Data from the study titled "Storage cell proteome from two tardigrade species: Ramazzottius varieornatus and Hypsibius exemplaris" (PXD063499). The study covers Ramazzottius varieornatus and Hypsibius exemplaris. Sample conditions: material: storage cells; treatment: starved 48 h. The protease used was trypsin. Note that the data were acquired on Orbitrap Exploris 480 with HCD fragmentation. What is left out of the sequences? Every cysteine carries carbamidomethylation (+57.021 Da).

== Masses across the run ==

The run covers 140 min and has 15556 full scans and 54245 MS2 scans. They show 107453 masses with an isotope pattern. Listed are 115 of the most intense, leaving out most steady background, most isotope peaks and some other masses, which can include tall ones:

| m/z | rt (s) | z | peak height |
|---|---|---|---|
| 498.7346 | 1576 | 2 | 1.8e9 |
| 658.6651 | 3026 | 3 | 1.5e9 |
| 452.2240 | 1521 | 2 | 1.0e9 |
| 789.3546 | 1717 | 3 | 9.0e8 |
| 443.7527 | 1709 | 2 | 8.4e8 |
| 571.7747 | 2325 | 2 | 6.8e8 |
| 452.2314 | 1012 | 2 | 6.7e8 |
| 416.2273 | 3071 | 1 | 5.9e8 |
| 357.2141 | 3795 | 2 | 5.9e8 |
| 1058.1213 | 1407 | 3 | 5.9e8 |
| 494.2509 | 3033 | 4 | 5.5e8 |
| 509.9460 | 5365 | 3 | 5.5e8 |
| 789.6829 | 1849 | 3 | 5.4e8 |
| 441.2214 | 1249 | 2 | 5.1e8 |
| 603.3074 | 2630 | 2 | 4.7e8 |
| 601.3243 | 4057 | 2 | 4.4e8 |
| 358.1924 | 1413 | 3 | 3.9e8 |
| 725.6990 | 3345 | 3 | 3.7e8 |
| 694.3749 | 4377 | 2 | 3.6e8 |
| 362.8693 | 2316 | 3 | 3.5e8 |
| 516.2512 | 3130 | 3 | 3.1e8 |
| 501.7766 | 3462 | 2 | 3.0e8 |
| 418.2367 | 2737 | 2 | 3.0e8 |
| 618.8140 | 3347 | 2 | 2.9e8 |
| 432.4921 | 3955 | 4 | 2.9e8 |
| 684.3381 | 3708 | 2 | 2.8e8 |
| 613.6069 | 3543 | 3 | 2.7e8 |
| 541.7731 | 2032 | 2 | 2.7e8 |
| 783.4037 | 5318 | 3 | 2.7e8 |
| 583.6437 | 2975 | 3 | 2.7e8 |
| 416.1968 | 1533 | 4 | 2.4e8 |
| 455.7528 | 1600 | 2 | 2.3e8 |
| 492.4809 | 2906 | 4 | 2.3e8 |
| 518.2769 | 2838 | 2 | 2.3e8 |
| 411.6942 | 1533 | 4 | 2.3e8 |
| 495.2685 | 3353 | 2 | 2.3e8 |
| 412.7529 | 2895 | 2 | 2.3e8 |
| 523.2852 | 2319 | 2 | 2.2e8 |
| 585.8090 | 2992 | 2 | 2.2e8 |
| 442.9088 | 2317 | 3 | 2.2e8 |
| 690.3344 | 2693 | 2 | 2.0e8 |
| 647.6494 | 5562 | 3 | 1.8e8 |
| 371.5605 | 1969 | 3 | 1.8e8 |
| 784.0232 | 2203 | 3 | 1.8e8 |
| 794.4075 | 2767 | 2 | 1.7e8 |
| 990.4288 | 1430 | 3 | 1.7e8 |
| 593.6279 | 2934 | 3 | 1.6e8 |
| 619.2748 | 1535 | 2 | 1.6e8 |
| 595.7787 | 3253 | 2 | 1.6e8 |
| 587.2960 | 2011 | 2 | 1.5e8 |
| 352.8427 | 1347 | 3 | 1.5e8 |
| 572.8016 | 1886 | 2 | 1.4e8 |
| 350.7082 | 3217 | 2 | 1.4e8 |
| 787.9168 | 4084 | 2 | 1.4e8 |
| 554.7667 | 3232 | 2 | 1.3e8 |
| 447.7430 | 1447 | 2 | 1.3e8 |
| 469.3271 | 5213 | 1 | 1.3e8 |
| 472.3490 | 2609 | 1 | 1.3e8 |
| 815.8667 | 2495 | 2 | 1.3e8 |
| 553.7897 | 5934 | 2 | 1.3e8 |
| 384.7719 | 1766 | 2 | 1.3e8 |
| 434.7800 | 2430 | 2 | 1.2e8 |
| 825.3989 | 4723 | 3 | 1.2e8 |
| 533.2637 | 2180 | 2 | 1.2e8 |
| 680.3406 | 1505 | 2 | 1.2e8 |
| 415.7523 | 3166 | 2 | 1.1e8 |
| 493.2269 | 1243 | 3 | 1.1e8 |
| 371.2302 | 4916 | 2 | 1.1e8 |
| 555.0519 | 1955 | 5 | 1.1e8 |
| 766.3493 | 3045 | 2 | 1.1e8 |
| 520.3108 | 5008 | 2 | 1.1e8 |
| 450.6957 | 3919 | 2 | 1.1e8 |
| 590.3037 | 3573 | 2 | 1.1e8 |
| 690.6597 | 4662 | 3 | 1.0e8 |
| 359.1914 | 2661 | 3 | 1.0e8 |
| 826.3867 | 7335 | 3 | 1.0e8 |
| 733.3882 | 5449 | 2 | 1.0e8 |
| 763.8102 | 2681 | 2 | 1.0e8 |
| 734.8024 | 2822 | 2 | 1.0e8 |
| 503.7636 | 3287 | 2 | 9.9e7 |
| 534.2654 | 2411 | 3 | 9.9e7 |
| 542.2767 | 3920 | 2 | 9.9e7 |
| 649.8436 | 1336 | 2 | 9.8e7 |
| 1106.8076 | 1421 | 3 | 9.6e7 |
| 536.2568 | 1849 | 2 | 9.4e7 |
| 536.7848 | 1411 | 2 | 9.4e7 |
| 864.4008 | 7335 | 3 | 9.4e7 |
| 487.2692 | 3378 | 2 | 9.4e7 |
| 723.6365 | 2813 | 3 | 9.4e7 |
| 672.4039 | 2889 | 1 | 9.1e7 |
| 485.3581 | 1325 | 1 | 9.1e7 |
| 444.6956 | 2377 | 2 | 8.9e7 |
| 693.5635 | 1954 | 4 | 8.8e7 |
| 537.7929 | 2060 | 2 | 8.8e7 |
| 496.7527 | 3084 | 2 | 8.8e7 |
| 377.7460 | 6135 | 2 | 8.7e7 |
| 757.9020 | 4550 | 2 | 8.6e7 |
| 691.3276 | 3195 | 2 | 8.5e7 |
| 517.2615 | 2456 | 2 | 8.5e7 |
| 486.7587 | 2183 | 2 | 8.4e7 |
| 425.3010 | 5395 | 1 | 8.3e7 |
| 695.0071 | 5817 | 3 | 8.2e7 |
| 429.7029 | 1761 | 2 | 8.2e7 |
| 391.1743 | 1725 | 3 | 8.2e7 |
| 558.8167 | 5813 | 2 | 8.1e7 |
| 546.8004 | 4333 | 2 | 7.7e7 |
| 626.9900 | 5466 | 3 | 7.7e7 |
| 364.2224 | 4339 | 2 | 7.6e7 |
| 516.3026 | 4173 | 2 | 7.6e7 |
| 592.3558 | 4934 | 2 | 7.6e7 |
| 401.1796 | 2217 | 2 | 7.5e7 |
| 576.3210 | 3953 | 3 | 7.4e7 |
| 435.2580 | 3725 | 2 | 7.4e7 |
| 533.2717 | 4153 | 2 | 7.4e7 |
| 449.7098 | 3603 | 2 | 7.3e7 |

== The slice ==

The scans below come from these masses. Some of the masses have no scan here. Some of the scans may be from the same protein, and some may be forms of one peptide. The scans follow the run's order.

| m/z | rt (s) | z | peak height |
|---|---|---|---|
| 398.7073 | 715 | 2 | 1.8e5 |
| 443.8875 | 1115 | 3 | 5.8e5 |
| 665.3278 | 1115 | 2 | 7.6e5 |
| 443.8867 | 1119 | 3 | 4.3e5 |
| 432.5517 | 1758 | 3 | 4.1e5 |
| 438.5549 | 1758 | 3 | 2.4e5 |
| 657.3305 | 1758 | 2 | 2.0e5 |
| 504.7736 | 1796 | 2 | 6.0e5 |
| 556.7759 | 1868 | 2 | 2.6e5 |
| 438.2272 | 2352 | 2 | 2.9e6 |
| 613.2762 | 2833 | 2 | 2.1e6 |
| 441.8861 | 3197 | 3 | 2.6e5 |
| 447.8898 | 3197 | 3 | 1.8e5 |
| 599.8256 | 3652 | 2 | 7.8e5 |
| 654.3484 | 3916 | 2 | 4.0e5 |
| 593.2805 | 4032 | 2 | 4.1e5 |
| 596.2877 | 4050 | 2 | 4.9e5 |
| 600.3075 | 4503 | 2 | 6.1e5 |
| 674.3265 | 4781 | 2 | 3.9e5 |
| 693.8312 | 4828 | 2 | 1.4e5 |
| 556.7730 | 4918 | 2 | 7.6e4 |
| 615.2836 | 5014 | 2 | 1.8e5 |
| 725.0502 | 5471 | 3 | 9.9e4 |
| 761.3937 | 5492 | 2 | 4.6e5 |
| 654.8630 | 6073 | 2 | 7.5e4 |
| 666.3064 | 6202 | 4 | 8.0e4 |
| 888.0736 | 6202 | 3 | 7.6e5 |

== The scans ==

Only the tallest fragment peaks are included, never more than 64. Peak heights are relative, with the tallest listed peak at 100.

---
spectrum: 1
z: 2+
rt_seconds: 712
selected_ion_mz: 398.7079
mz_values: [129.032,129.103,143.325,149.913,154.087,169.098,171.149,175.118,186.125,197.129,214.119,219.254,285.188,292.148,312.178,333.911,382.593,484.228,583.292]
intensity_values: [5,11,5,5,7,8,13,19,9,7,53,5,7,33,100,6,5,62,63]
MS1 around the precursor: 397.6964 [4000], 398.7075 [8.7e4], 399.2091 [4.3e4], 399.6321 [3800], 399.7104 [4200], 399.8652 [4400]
Interpreted peaks:
175.118,y1
186.125,a2
214.119,b2
292.148,y5++
312.178,y2
583.292,y5
Top candidate: VNAEAHR
Chance of being right: 25%
Runners-up: VNEAAHR (15%)

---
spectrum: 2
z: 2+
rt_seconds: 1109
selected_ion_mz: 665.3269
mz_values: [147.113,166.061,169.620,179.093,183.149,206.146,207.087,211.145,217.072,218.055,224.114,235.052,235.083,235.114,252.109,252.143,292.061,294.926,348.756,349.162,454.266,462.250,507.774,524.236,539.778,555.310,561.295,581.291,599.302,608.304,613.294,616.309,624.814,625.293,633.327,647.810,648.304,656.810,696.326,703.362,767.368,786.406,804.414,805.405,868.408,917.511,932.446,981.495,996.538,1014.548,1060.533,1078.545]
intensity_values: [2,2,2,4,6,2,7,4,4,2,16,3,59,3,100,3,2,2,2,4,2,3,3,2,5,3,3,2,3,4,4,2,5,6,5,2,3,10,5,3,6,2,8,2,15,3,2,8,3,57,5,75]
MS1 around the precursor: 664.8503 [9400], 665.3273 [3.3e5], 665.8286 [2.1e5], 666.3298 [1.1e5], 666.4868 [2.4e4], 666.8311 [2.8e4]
Interpreted peaks:
147.113,y1
183.149,int PI-CO
211.145,int PI
224.114,a2
235.083,b2-NH3
252.109,b2
349.162,b3
454.266,int PITAA
462.250,b4
507.774,y10-CH4SO++
524.236,y4
539.778,y10++
555.310,int PITAAT
599.302,y11-H2O++
608.304,y11++
625.293,y5
633.327,parent-CH4SO++
656.810,parent-NH3++
696.326,y6
703.362,y7-CH4SO
767.368,y7
804.414,y8-CH4SO
868.408,y8
981.495,y9
1014.548,y10-CH4SO
1060.533,y10-H2O
1078.545,y10
Top candidate: NHPITAATM[+15.9949]TEK
Chance of being right: 99%

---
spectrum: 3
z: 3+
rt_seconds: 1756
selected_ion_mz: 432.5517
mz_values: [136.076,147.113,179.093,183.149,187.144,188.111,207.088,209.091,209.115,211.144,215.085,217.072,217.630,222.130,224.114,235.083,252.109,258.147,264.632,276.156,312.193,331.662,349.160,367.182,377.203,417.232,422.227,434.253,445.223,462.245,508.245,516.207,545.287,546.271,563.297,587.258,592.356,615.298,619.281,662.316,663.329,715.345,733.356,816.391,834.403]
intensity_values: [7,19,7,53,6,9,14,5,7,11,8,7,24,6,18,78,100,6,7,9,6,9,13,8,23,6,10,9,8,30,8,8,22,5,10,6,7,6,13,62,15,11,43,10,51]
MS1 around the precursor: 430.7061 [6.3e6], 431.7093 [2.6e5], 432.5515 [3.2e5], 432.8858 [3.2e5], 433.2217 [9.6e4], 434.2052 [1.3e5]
Against scan 2, the neutral mass is about 34.01 Da lighter. Recurring here: scan 2's b2, b3, b4 and y1. Moved by the same mass: scan 2's y6 to 662.316, y7 to 733.356, y8 to 834.403.
Interpreted peaks:
147.113,y1
183.149,int PI-CO
211.144,int PI
215.085,int T[-18.0106]M
224.114,a2
235.083,b2-NH3
252.109,b2
258.147,y2-H2O
276.156,y2
312.193,int PIT
331.662,y6++
349.160,b3
367.182,y7++
377.203,y3
434.253,a4
445.223,b4-NH3
462.245,b4
508.245,y4
545.287,b5-H2O
546.271,b5-NH3
563.297,b5
662.316,y6
715.345,y7-H2O
733.356,y7
816.391,y8-H2O
834.403,y8
Top candidate: NHPITAAT[-18.0106]MTEK
Chance of being right: 85%

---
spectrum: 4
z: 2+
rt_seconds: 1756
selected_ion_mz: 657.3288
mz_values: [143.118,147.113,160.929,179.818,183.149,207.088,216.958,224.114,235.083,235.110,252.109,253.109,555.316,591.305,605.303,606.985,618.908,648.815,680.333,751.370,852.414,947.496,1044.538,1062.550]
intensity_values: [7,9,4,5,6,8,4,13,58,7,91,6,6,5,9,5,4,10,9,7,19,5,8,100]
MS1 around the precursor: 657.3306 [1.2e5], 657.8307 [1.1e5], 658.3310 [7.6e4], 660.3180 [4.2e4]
Against scan 2, this peptide measures about 16.00 Da lighter. The peaks in common include scan 2's b2 and y1. Moved by the same mass: that scan's y6 to 680.333, y7 to 751.370, y8 to 852.414, y10 to 1062.550.
Interpreted peaks:
147.113,y1
224.114,a2
235.083,b2-NH3
252.109,b2
555.316,int PITAAT
591.305,y11-H2O++
648.815,parent-NH3++
680.333,y6
751.370,y7
852.414,y8
947.496,y9-H2O
1044.538,y10-H2O
1062.550,y10
Top candidate: NHPITAATMTEK
Chance of being right: 90%

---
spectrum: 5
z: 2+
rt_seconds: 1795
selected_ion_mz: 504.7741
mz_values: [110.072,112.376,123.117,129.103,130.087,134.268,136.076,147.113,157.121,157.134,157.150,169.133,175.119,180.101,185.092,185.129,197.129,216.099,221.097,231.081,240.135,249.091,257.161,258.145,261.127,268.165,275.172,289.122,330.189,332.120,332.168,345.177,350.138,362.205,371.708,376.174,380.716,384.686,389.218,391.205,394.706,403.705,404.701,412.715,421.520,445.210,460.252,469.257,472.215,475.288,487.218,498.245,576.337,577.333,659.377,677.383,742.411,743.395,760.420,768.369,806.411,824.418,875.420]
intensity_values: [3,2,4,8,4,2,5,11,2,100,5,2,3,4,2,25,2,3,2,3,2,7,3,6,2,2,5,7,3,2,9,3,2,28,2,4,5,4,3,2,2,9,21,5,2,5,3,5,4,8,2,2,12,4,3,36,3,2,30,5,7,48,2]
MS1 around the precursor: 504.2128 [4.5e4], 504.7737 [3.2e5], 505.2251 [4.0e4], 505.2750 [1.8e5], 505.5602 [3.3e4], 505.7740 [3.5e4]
Interpreted peaks:
129.103,y1-H2O
130.087,y1-NH3
147.113,y1
157.134,a2
185.129,b2
216.099,int SQ
221.097,int M[+15.9949]T-CO
231.081,int M[+15.9949]T-H2O
249.091,int M[+15.9949]T
257.161,y2-H2O
258.145,y2-NH3
261.127,int IM[+15.9949]
268.165,b3-CH4SO
275.172,y2
330.189,y6-H2O++
332.168,b3
345.177,y3-NH3
350.138,int M[+15.9949]TT
362.205,y3
380.716,y7-CH4SO++
403.705,y7-H2O++
412.715,y7++
460.252,y8-H2O++
469.257,y8++
475.288,y4
576.337,y5
659.377,y6-H2O
677.383,y6
760.420,y7-CH4SO
806.411,y7-H2O
824.418,y7
Top candidate: AIM[+15.9949]TTISQK
Chance of being right: 99%

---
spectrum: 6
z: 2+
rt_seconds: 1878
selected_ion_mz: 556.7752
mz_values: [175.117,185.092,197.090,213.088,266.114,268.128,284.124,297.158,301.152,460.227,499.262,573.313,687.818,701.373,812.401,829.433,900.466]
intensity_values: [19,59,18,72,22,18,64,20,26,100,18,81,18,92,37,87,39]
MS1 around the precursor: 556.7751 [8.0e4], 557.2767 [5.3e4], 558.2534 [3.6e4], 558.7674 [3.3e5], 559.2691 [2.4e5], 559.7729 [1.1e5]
Interpreted peaks:
175.117,y1
185.092,a2
213.088,b2
266.114,b3-H2O
284.124,b3
297.158,int PAQ
460.227,y4
499.262,y9++
573.313,y5
701.373,y6
812.401,y7-NH3
829.433,y7
900.466,y8
Top candidate: DPAQQLGNNR
Chance of being right: 99%

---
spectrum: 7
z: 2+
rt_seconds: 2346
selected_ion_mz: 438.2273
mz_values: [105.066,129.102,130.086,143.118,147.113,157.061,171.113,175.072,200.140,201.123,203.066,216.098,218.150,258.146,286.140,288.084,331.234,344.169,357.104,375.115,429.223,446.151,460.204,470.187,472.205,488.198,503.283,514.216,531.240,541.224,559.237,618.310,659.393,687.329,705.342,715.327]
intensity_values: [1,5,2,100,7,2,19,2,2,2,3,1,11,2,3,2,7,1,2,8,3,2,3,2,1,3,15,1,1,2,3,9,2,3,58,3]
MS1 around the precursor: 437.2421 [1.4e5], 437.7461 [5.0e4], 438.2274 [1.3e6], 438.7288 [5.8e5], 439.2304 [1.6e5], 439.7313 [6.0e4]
Interpreted peaks:
129.102,y1-H2O
130.086,y1-NH3
143.118,a2
147.113,y1
171.113,b2
175.072,int SD-CO
200.140,y2-H2O
201.123,y2-NH3
203.066,int SD
218.150,y2
258.146,b3
286.140,int GDL
288.084,int DGD
331.234,y3
344.169,y7-H2O++
375.115,int SDGD
429.223,parent-H2O++
503.283,y5
618.310,y6
687.329,y7-H2O
705.342,y7
Top candidate: GLSDGDLAK
Chance of being right: 99%

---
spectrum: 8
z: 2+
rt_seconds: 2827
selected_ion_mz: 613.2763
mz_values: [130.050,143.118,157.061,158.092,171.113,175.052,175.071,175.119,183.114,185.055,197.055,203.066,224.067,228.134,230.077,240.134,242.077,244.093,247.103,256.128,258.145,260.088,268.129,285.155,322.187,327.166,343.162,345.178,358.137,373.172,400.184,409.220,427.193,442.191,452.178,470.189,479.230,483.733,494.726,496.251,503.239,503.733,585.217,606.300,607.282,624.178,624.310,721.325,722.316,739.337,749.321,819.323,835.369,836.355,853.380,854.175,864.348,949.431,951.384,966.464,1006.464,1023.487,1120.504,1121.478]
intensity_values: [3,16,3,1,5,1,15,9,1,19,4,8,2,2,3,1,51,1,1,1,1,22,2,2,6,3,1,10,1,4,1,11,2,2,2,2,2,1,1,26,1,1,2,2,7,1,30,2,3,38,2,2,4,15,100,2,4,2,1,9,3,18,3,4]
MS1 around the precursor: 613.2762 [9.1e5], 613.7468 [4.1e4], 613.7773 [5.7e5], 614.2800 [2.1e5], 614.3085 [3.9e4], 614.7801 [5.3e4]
Interpreted peaks:
143.118,int GL-CO
158.092,y1-NH3
171.113,int GL
175.071,a2
175.119,y1
185.055,b2-H2O
203.066,b2
228.134,int LN
230.077,int ND
240.134,int SGL-H2O
242.077,b3-H2O
244.093,int DQ
258.145,int SGL
260.088,b3
285.155,int GLN
322.187,y2
343.162,int LND
345.178,a4
358.137,int NDQ
373.172,b4
400.184,int GLND
409.220,y3
427.193,y7++
470.189,b5-NH3
479.230,y4-NH3
483.733,y8++
496.251,y4
503.239,y9-H2O++
503.733,y9-NH3++
585.217,b6-NH3
606.300,y5-H2O
607.282,y5-NH3
624.310,y5
721.325,y6-H2O
722.316,y6-NH3
739.337,y6
835.369,y7-H2O
836.355,y7-NH3
853.380,y7
949.431,y8-NH3
966.464,y8
1006.464,y9-NH3
1023.487,y9
Top candidate: DSGLNDQSSFR
Chance of being right: 99%

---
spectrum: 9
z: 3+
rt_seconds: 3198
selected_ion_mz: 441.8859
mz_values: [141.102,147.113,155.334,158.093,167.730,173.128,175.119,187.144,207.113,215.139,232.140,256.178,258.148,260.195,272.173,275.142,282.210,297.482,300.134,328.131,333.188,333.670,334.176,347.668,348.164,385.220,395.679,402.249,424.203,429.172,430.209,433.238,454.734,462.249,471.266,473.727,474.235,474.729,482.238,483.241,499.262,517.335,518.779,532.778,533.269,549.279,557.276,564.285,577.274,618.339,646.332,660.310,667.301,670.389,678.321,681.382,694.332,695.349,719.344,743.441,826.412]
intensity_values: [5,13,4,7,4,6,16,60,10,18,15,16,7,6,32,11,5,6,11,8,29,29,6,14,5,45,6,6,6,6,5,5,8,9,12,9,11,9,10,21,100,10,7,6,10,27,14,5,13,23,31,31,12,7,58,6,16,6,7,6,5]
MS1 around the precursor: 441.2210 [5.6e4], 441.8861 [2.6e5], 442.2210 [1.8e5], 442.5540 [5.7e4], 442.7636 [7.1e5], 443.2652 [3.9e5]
Interpreted peaks:
158.093,y1-NH3
175.119,y1
232.140,y2
256.178,b2
275.142,y5++
333.188,y3
385.220,b3
462.249,y4-H2O
471.266,a4
482.238,b4-NH3
499.262,b4
549.279,y5
618.339,a5
646.332,b5
660.310,y6-H2O
678.321,y6
Top candidate: RVENFES[-18.0106]FTGR
Chance of being right: 60%
Runners-up: RVENFESFT[-18.0106]GR (10%)

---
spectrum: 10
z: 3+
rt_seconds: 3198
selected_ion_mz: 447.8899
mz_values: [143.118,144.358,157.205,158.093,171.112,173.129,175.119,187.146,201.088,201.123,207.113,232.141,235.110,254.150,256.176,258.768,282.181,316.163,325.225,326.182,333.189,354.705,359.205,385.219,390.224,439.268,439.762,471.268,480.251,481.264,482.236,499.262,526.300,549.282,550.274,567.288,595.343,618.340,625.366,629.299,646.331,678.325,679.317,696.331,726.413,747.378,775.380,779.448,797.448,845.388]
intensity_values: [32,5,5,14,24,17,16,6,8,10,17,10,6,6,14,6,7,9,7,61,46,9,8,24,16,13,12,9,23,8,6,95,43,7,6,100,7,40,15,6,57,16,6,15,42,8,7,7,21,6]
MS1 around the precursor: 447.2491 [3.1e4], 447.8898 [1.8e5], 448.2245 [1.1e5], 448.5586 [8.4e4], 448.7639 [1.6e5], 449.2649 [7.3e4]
Interpreted peaks:
158.093,y1-NH3
175.119,y1
207.113,int SF-CO
232.141,y2
235.110,int SF
256.176,b2
316.163,y3-NH3
333.189,y3
385.219,b3
471.268,a4
480.251,y4
482.236,b4-NH3
499.262,b4
549.282,y5-H2O
567.288,y5
618.340,a5
629.299,b5-NH3
646.331,b5
678.325,y6-H2O
696.331,y6
747.378,a6
775.380,b6
Top candidate: RVENFESFTGR
Chance of being right: 99%

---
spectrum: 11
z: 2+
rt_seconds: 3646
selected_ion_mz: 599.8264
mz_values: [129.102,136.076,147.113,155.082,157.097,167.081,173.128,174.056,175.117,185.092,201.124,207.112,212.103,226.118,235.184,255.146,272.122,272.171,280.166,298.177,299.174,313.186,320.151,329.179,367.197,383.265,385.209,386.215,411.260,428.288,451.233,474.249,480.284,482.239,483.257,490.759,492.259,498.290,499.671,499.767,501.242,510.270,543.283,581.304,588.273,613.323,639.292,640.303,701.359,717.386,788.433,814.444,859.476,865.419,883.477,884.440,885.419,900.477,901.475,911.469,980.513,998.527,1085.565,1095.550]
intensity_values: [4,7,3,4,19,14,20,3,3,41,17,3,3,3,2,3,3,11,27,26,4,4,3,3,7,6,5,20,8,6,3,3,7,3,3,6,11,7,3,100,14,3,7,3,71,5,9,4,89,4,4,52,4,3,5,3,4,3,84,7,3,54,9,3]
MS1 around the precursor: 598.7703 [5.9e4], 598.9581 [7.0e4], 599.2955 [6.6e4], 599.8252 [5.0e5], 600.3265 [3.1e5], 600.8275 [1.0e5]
Interpreted peaks:
157.097,int SP-CO
167.081,int SP-H2O
173.128,a2
175.117,y1
185.092,int SP
201.124,b2
212.103,int NP
255.146,y2-NH3
272.122,int SPS
272.171,y2
280.166,b3-H2O
298.177,b3
367.197,b4-H2O
385.209,b4
386.215,y3
411.260,int PSLL
480.284,b5-H2O
490.759,y9-H2O++
498.290,b5
499.767,y9++
501.242,y4
543.283,y10++
588.273,y5
613.323,int PSLLSD
701.359,y6
814.444,y7
884.440,y8-NH3
901.475,y8
980.513,y9-H2O
998.527,y9
1085.565,y10
Top candidate: LSPSLLSDNPR
Chance of being right: 99%

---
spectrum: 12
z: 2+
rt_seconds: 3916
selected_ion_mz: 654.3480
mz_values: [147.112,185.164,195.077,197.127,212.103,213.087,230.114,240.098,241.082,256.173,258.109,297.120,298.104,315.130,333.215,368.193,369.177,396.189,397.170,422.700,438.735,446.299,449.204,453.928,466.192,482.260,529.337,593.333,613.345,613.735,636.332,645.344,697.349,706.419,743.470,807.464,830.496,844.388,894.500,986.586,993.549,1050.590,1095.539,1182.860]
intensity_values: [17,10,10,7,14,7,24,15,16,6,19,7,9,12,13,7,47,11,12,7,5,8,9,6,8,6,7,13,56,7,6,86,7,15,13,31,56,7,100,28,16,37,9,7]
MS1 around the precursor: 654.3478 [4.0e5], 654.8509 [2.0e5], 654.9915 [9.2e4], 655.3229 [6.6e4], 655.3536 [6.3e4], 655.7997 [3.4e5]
Interpreted peaks:
147.112,y1
230.114,a2
240.098,b2-H2O
241.082,b2-NH3
258.109,b2
297.120,b3-H2O
298.104,b3-NH3
315.130,b3
333.215,y3
396.189,b4-H2O
397.170,b4-NH3
446.299,y4
449.204,int STLM[+15.9949]
529.337,y5-CH4SO
593.333,y5
645.344,parent-H2O++
697.349,b7-H2O
706.419,y6
743.470,y7-CH4SO
807.464,y7
830.496,y8-CH4SO
844.388,b8-H2O
894.500,y8
986.586,y10-CH4SO
1050.590,y10
Top candidate: QEGVSTLM[+15.9949]LSVK
Chance of being right: 99%

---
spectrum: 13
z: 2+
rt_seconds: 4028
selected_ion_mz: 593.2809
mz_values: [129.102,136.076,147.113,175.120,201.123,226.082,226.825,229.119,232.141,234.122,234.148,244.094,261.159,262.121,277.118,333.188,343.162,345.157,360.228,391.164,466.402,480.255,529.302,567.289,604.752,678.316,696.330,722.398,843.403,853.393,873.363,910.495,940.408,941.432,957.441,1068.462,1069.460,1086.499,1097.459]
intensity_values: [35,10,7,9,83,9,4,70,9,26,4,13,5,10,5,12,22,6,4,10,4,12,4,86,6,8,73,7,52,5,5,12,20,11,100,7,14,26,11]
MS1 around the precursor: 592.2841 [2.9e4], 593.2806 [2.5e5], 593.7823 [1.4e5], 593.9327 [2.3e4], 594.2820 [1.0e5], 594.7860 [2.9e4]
Relative to scan 10, the neutral mass is about 156.10 Da lighter. Recurring here: scan 10's y1, y2, y3, y4, y5 and y6. Shifted by that mass: scan 10's b3 to 229.119 (b2 here), b4 to 343.162 (b3 here).
Interpreted peaks:
175.120,y1
201.123,a2
226.082,int EN-H2O
229.119,b2
232.141,y2
234.122,int NF-CO
244.094,int EN
262.121,int NF
277.118,int FE
333.188,y3
343.162,b3
391.164,int ENF
480.255,y4
567.289,y5
678.316,y6-H2O
696.330,y6
843.403,y7
940.408,y8-NH3
957.441,y8
1068.462,y9-H2O
1069.460,y9-NH3
1086.499,y9
Top candidate: VENFESFTGR
Chance of being right: 99%

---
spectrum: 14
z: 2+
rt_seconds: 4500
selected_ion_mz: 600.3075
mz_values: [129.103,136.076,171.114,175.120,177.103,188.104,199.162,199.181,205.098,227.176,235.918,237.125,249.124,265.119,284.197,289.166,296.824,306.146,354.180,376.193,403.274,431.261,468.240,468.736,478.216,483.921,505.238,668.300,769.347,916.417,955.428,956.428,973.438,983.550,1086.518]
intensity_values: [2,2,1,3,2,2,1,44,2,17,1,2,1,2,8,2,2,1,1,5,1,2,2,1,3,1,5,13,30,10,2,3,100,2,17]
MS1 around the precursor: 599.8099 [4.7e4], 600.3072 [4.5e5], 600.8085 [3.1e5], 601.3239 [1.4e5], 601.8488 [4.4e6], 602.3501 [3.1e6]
Interpreted peaks:
136.076,imm. Y
171.114,int LG
175.120,y1
177.103,int GF-CO
199.181,a2
205.098,int GF
227.176,b2
237.125,int TY-CO
249.124,int FT
265.119,int TY
284.197,b3
306.146,int GFT
376.193,y3
431.261,b4
478.216,y8-H2O++
505.238,y4
668.300,y5
769.347,y6
916.417,y7
955.428,y8-H2O
973.438,y8
1086.518,y9
Top candidate: ILGFTYESNR
Chance of being right: 99%

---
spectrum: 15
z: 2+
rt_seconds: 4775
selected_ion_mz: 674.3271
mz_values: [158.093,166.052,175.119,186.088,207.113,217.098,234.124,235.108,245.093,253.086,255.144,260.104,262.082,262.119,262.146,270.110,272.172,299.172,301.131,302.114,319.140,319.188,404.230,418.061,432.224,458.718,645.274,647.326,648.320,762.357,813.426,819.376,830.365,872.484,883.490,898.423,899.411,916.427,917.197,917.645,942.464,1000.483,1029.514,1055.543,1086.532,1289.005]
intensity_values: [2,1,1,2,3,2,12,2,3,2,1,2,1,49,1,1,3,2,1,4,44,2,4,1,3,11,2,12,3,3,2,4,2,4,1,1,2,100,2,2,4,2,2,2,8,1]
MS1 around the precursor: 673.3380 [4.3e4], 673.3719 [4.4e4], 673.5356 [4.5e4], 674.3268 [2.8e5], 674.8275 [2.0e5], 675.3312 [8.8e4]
Interpreted peaks:
158.093,y1-NH3
175.119,y1
234.124,a2
245.093,b2-NH3
255.144,y2-NH3
262.119,b2
270.110,int PGD
272.172,y2
301.131,b3-H2O
302.114,b3-NH3
319.140,b3
404.230,a4
432.224,b4
458.718,y9++
647.326,y6
762.357,y7
819.376,y8
898.423,y9-H2O
916.427,y9
1029.514,y10
1086.532,y11
Top candidate: NFGIPGDGGFNPR
Chance of being right: 99%

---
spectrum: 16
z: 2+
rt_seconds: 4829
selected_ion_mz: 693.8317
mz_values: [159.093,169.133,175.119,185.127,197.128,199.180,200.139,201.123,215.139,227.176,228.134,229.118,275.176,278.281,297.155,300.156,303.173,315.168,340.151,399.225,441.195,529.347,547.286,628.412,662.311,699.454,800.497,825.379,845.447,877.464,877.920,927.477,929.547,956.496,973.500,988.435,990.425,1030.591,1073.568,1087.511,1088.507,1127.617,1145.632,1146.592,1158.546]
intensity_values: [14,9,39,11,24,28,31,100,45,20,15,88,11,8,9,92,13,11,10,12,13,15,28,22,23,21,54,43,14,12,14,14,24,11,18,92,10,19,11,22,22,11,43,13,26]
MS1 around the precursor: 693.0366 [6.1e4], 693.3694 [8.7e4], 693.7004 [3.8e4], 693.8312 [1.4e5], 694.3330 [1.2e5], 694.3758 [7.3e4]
Interpreted peaks:
175.119,y1
185.127,int IA
201.123,a2
229.118,b2
300.156,b3
399.225,b4
547.286,y5
662.311,y6
825.379,y7
988.435,y8
1087.511,y9
1088.507,y9 M+1
1158.546,y10
Top candidate: DIAVYYDSAVDR
Chance of being right: 99%

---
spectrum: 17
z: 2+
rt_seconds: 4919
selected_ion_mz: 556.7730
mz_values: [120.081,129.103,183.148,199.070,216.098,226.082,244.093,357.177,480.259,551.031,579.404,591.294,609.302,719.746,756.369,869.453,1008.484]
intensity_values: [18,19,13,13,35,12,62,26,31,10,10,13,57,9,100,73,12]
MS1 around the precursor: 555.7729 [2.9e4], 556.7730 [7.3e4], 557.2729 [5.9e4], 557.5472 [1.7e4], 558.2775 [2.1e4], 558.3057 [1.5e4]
Interpreted peaks:
120.081,imm. F
216.098,a2
226.082,b2-H2O
244.093,b2
357.177,b3
480.259,y4
591.294,y5-H2O
609.302,y5
756.369,y6
869.453,y7
Top candidate: NELFETFGR
Chance of being right: 99%

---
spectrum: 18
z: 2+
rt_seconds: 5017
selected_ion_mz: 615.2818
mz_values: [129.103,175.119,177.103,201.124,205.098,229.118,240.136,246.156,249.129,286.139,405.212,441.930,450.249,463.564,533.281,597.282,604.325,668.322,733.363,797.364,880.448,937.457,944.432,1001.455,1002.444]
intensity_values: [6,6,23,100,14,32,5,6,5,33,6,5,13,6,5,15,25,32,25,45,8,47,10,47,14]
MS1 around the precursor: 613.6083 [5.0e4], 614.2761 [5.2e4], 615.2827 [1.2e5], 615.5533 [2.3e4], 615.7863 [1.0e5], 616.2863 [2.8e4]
Interpreted peaks:
175.119,y1
177.103,int GF-CO
201.124,a2
205.098,int GF
229.118,b2
246.156,y2
286.139,b3
450.249,y4
533.281,y5-CH4SO
597.282,y5
604.325,y6-CH4SO
668.322,y6
733.363,y7-CH4SO
797.364,y7
937.457,y9-CH4SO
944.432,y8
1001.455,y9
Top candidate: DLGFEAM[+15.9949]GFAR
Chance of being right: 90%

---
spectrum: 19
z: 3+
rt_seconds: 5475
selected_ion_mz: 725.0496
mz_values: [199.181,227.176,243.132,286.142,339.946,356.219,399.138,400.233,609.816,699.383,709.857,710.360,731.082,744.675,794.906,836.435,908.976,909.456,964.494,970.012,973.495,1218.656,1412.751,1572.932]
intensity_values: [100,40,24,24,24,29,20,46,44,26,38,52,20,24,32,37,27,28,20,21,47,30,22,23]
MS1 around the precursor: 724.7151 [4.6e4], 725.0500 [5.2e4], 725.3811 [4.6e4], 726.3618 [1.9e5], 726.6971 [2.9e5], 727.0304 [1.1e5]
Interpreted peaks:
199.181,a2
227.176,b2
286.142,int LDG
356.219,b3
400.233,y4
609.816,y12++
699.383,y7
709.857,y14++
710.360,y14++ M+1
794.906,y16++
836.435,y8
908.976,y18++
964.494,y19-H2O++
973.495,y19++
Top candidate: LIELDGLAEGPIDHGEIPAGR isolated at M+1
Chance of being right: 90%

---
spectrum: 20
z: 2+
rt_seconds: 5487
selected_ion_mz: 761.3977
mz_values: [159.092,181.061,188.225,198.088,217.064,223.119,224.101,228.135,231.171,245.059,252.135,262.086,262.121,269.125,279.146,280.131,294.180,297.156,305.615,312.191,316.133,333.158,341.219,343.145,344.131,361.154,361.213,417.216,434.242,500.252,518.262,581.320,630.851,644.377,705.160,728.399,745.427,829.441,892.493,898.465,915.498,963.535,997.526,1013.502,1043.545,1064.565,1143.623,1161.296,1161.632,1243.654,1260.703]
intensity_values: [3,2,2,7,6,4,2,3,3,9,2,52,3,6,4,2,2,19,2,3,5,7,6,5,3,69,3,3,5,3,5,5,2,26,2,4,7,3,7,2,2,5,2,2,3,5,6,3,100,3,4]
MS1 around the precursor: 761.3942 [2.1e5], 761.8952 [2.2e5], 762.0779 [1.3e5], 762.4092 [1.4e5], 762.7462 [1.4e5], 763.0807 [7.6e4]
Interpreted peaks:
159.092,imm. W
198.088,b2-CH4SO
245.059,b2-NH3
262.086,b2
294.180,int TPI-H2O
297.156,b3-CH4SO
312.191,int TPI
333.158,a3
343.145,b3-H2O
344.131,b3-NH3
361.154,b3
417.216,y3-NH3
434.242,y3
518.262,int PTAFT
581.320,y10++
630.851,y11++
644.377,y5
728.399,y6-NH3
745.427,y6
892.493,y7
963.535,y8
1143.623,y10-H2O
1161.632,y10
1260.703,y11
Top candidate: M[+15.9949]NVPTAFTPITWK
Chance of being right: 90%

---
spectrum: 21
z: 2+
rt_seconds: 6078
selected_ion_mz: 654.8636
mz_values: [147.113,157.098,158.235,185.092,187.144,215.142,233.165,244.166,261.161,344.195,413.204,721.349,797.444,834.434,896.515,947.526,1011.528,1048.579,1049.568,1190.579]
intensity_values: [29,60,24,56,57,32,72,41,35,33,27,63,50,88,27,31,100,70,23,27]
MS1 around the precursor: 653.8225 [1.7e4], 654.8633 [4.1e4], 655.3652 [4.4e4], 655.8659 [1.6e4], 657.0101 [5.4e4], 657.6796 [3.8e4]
Interpreted peaks:
147.113,y1
233.165,a2
244.166,y2
261.161,b2
344.195,b3-H2O
721.349,y6
834.434,y7
947.526,y8
1048.579,y9
Top candidate: FLTLLSENFPK
Chance of being right: 98%

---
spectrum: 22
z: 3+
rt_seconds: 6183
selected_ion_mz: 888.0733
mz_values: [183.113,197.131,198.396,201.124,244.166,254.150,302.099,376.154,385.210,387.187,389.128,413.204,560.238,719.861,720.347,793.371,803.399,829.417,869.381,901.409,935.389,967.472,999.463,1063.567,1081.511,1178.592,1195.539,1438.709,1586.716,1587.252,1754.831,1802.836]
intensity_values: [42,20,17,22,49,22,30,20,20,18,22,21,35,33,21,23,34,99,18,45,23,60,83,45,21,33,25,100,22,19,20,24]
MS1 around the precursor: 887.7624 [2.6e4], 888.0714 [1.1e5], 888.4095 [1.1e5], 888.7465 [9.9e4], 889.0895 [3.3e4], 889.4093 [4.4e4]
Interpreted peaks:
183.113,b2-H2O
197.131,int PV
201.124,b2
244.166,y2
254.150,b3-H2O
302.099,int ADD
376.154,int DYP
387.187,b4
413.204,int PVTD
560.238,int PVTDM[+15.9949]
719.861,y12++
793.371,y13++
803.399,y7
901.409,y15++
967.472,y17-CH4SO++
999.463,y17++
1063.567,y9
1178.592,y10
1438.709,y12
Top candidate: LSADDYPVTDM[+15.9949]PYDFLSSTHFPK
Chance of being right: 90%

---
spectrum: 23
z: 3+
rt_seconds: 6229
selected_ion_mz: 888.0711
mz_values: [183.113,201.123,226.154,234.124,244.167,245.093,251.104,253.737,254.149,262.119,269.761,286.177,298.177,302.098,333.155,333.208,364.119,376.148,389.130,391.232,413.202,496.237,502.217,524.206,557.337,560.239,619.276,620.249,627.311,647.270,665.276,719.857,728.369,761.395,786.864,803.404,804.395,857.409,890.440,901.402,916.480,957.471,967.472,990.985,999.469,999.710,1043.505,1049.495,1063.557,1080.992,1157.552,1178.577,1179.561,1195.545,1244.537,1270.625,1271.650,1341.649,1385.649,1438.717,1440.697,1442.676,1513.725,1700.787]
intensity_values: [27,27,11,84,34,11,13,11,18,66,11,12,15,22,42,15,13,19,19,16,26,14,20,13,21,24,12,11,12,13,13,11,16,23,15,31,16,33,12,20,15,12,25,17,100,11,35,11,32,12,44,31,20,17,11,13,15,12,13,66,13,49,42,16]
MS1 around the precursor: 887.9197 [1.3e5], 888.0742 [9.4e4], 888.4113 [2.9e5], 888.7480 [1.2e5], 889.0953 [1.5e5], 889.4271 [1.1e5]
The same precursor as scan 22. Recurring here: scan 22's y2, y7, y9, y10, y12, y12++, y15++ and y17++.
Interpreted peaks:
183.113,b2-H2O
201.123,b2
226.154,y2-H2O
244.167,y2
254.149,b3-H2O
298.177,int PVT
302.098,int ADD
364.119,int TDM[+15.9949]
376.148,int DYP
389.130,int SADD
391.232,y3
413.202,int PVTD
502.217,b5
560.239,int PVTDM[+15.9949]
647.270,b6-H2O
665.276,b6
719.857,y12++
803.404,y7
901.402,y15++
916.480,y8
967.472,y17-CH4SO++
999.469,y17++
1063.557,y9
1080.992,y18++
1178.577,y10
1341.649,y11
1438.717,y12
1700.787,y14
Top candidate: LSADDYPVTDM[+15.9949]PYDFLSSTHFPK
Chance of being right: 99%

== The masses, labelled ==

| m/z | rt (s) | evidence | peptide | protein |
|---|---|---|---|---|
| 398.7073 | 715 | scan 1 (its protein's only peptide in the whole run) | VNAEAHR (only a guess) | HIT-type domain-containing protein (A0A9X6RNW4), if the peptide is right (rests on one peptide) |
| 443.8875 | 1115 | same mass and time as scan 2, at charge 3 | NHPITAATM[+15.9949]TEK | Uncharacterized protein (A0A1D1V4M9) |
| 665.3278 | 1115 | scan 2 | NHPITAATM[+15.9949]TEK | Uncharacterized protein (A0A1D1V4M9) |
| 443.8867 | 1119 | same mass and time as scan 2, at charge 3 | NHPITAATM[+15.9949]TEK | Uncharacterized protein (A0A1D1V4M9) |
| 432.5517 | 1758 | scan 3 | NHPITAAT[-18.0106]MTEK | Uncharacterized protein (A0A1D1V4M9) |
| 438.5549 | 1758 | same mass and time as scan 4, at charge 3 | NHPITAATMTEK | Uncharacterized protein (A0A1D1V4M9) |
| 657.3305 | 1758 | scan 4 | NHPITAATMTEK | Uncharacterized protein (A0A1D1V4M9) |
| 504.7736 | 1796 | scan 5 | AIM[+15.9949]TTISQK | Metalloendopeptidase (A0A1D1UZP1) |
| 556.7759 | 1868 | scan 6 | DPAQQLGNNR | Metalloendopeptidase (A0A1D1UZP1) |
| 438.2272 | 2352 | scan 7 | GLSDGDLAK | Metalloendopeptidase (A0A1D1UZP1) |
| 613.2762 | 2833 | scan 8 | DSGLNDQSSFR | Uncharacterized protein (A0A1D1V4M9) |
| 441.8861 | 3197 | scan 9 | RVENFES[-18.0106]FTGR (uncertain) | Uncharacterized protein (A0A1D1V4M9), if the peptide is right |
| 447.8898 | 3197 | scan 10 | RVENFESFTGR | Uncharacterized protein (A0A1D1V4M9) |
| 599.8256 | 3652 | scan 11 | LSPSLLSDNPR | Metalloendopeptidase (A0A1D1UZP1) |
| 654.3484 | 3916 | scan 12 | QEGVSTLM[+15.9949]LSVK | Metalloendopeptidase (A0A1D1UZP1) |
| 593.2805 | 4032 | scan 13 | VENFESFTGR | Uncharacterized protein (A0A1D1V4M9) |
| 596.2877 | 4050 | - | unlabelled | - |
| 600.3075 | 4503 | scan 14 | ILGFTYESNR | Metalloendopeptidase (A0A1D1UZP1) |
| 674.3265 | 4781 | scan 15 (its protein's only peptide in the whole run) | NFGIPGDGGFNPR | Uncharacterized protein (A0A1D1UEZ6) (rests on one peptide) |
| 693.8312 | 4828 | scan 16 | DIAVYYDSAVDR | Uncharacterized protein (A0A1D1VBH2) |
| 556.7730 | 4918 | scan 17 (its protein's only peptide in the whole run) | NELFETFGR | Ubiquitin carboxyl-terminal hydrolase (A0A1D1URW1) (rests on one peptide) |
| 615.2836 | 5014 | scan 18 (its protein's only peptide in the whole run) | DLGFEAM[+15.9949]GFAR | Uncharacterized protein (A0A1D1UUJ7) (rests on one peptide) |
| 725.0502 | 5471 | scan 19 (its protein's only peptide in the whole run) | LIELDGLAEGPIDHGEIPAGR isolated at M+1 | Ubiquitin carboxyl-terminal hydrolase (A0A1D1URW1) (rests on one peptide) |
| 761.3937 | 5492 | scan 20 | M[+15.9949]NVPTAFTPITWK | Uncharacterized protein (A0A1D1V4M9) |
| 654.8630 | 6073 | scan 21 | FLTLLSENFPK | Uncharacterized protein (A0A1D1VBH2) |
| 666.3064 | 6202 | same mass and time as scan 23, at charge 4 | LSADDYPVTDM[+15.9949]PYDFLSSTHFPK | Metalloendopeptidase (A0A1D1UZP1) |
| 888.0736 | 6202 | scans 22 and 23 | LSADDYPVTDM[+15.9949]PYDFLSSTHFPK | Metalloendopeptidase (A0A1D1UZP1) |

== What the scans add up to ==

- Scans 2, 3, 4, 8, 10, 13 and 20: 5 peptides of Uncharacterized protein (RvY_08121-1, A0A1D1V4M9). These scans cover residues 5-39 and 70-81 of its 169 residues. Scan 9 may belong here too.
- Scans 5, 6, 7, 11, 12, 14, 22 and 23: 7 peptides of Metalloendopeptidase (RvY_06744-1, A0A1D1UZP1). These scans cover residues 79-89, 96-104, 135-146, 161-170, 195-217 and 234-252 of its 260 residues.
- Scans 16 and 21: 2 peptides of Uncharacterized protein (RvY_08450-1, A0A1D1VBH2). These scans cover residues 140-151 and 324-334 of its 494 residues.
- Scans 17 and 19: 2 peptides of Ubiquitin carboxyl-terminal hydrolase (RvY_03560-1, A0A1D1URW1). These scans cover residues 145-153 and 174-194 of its 325 residues.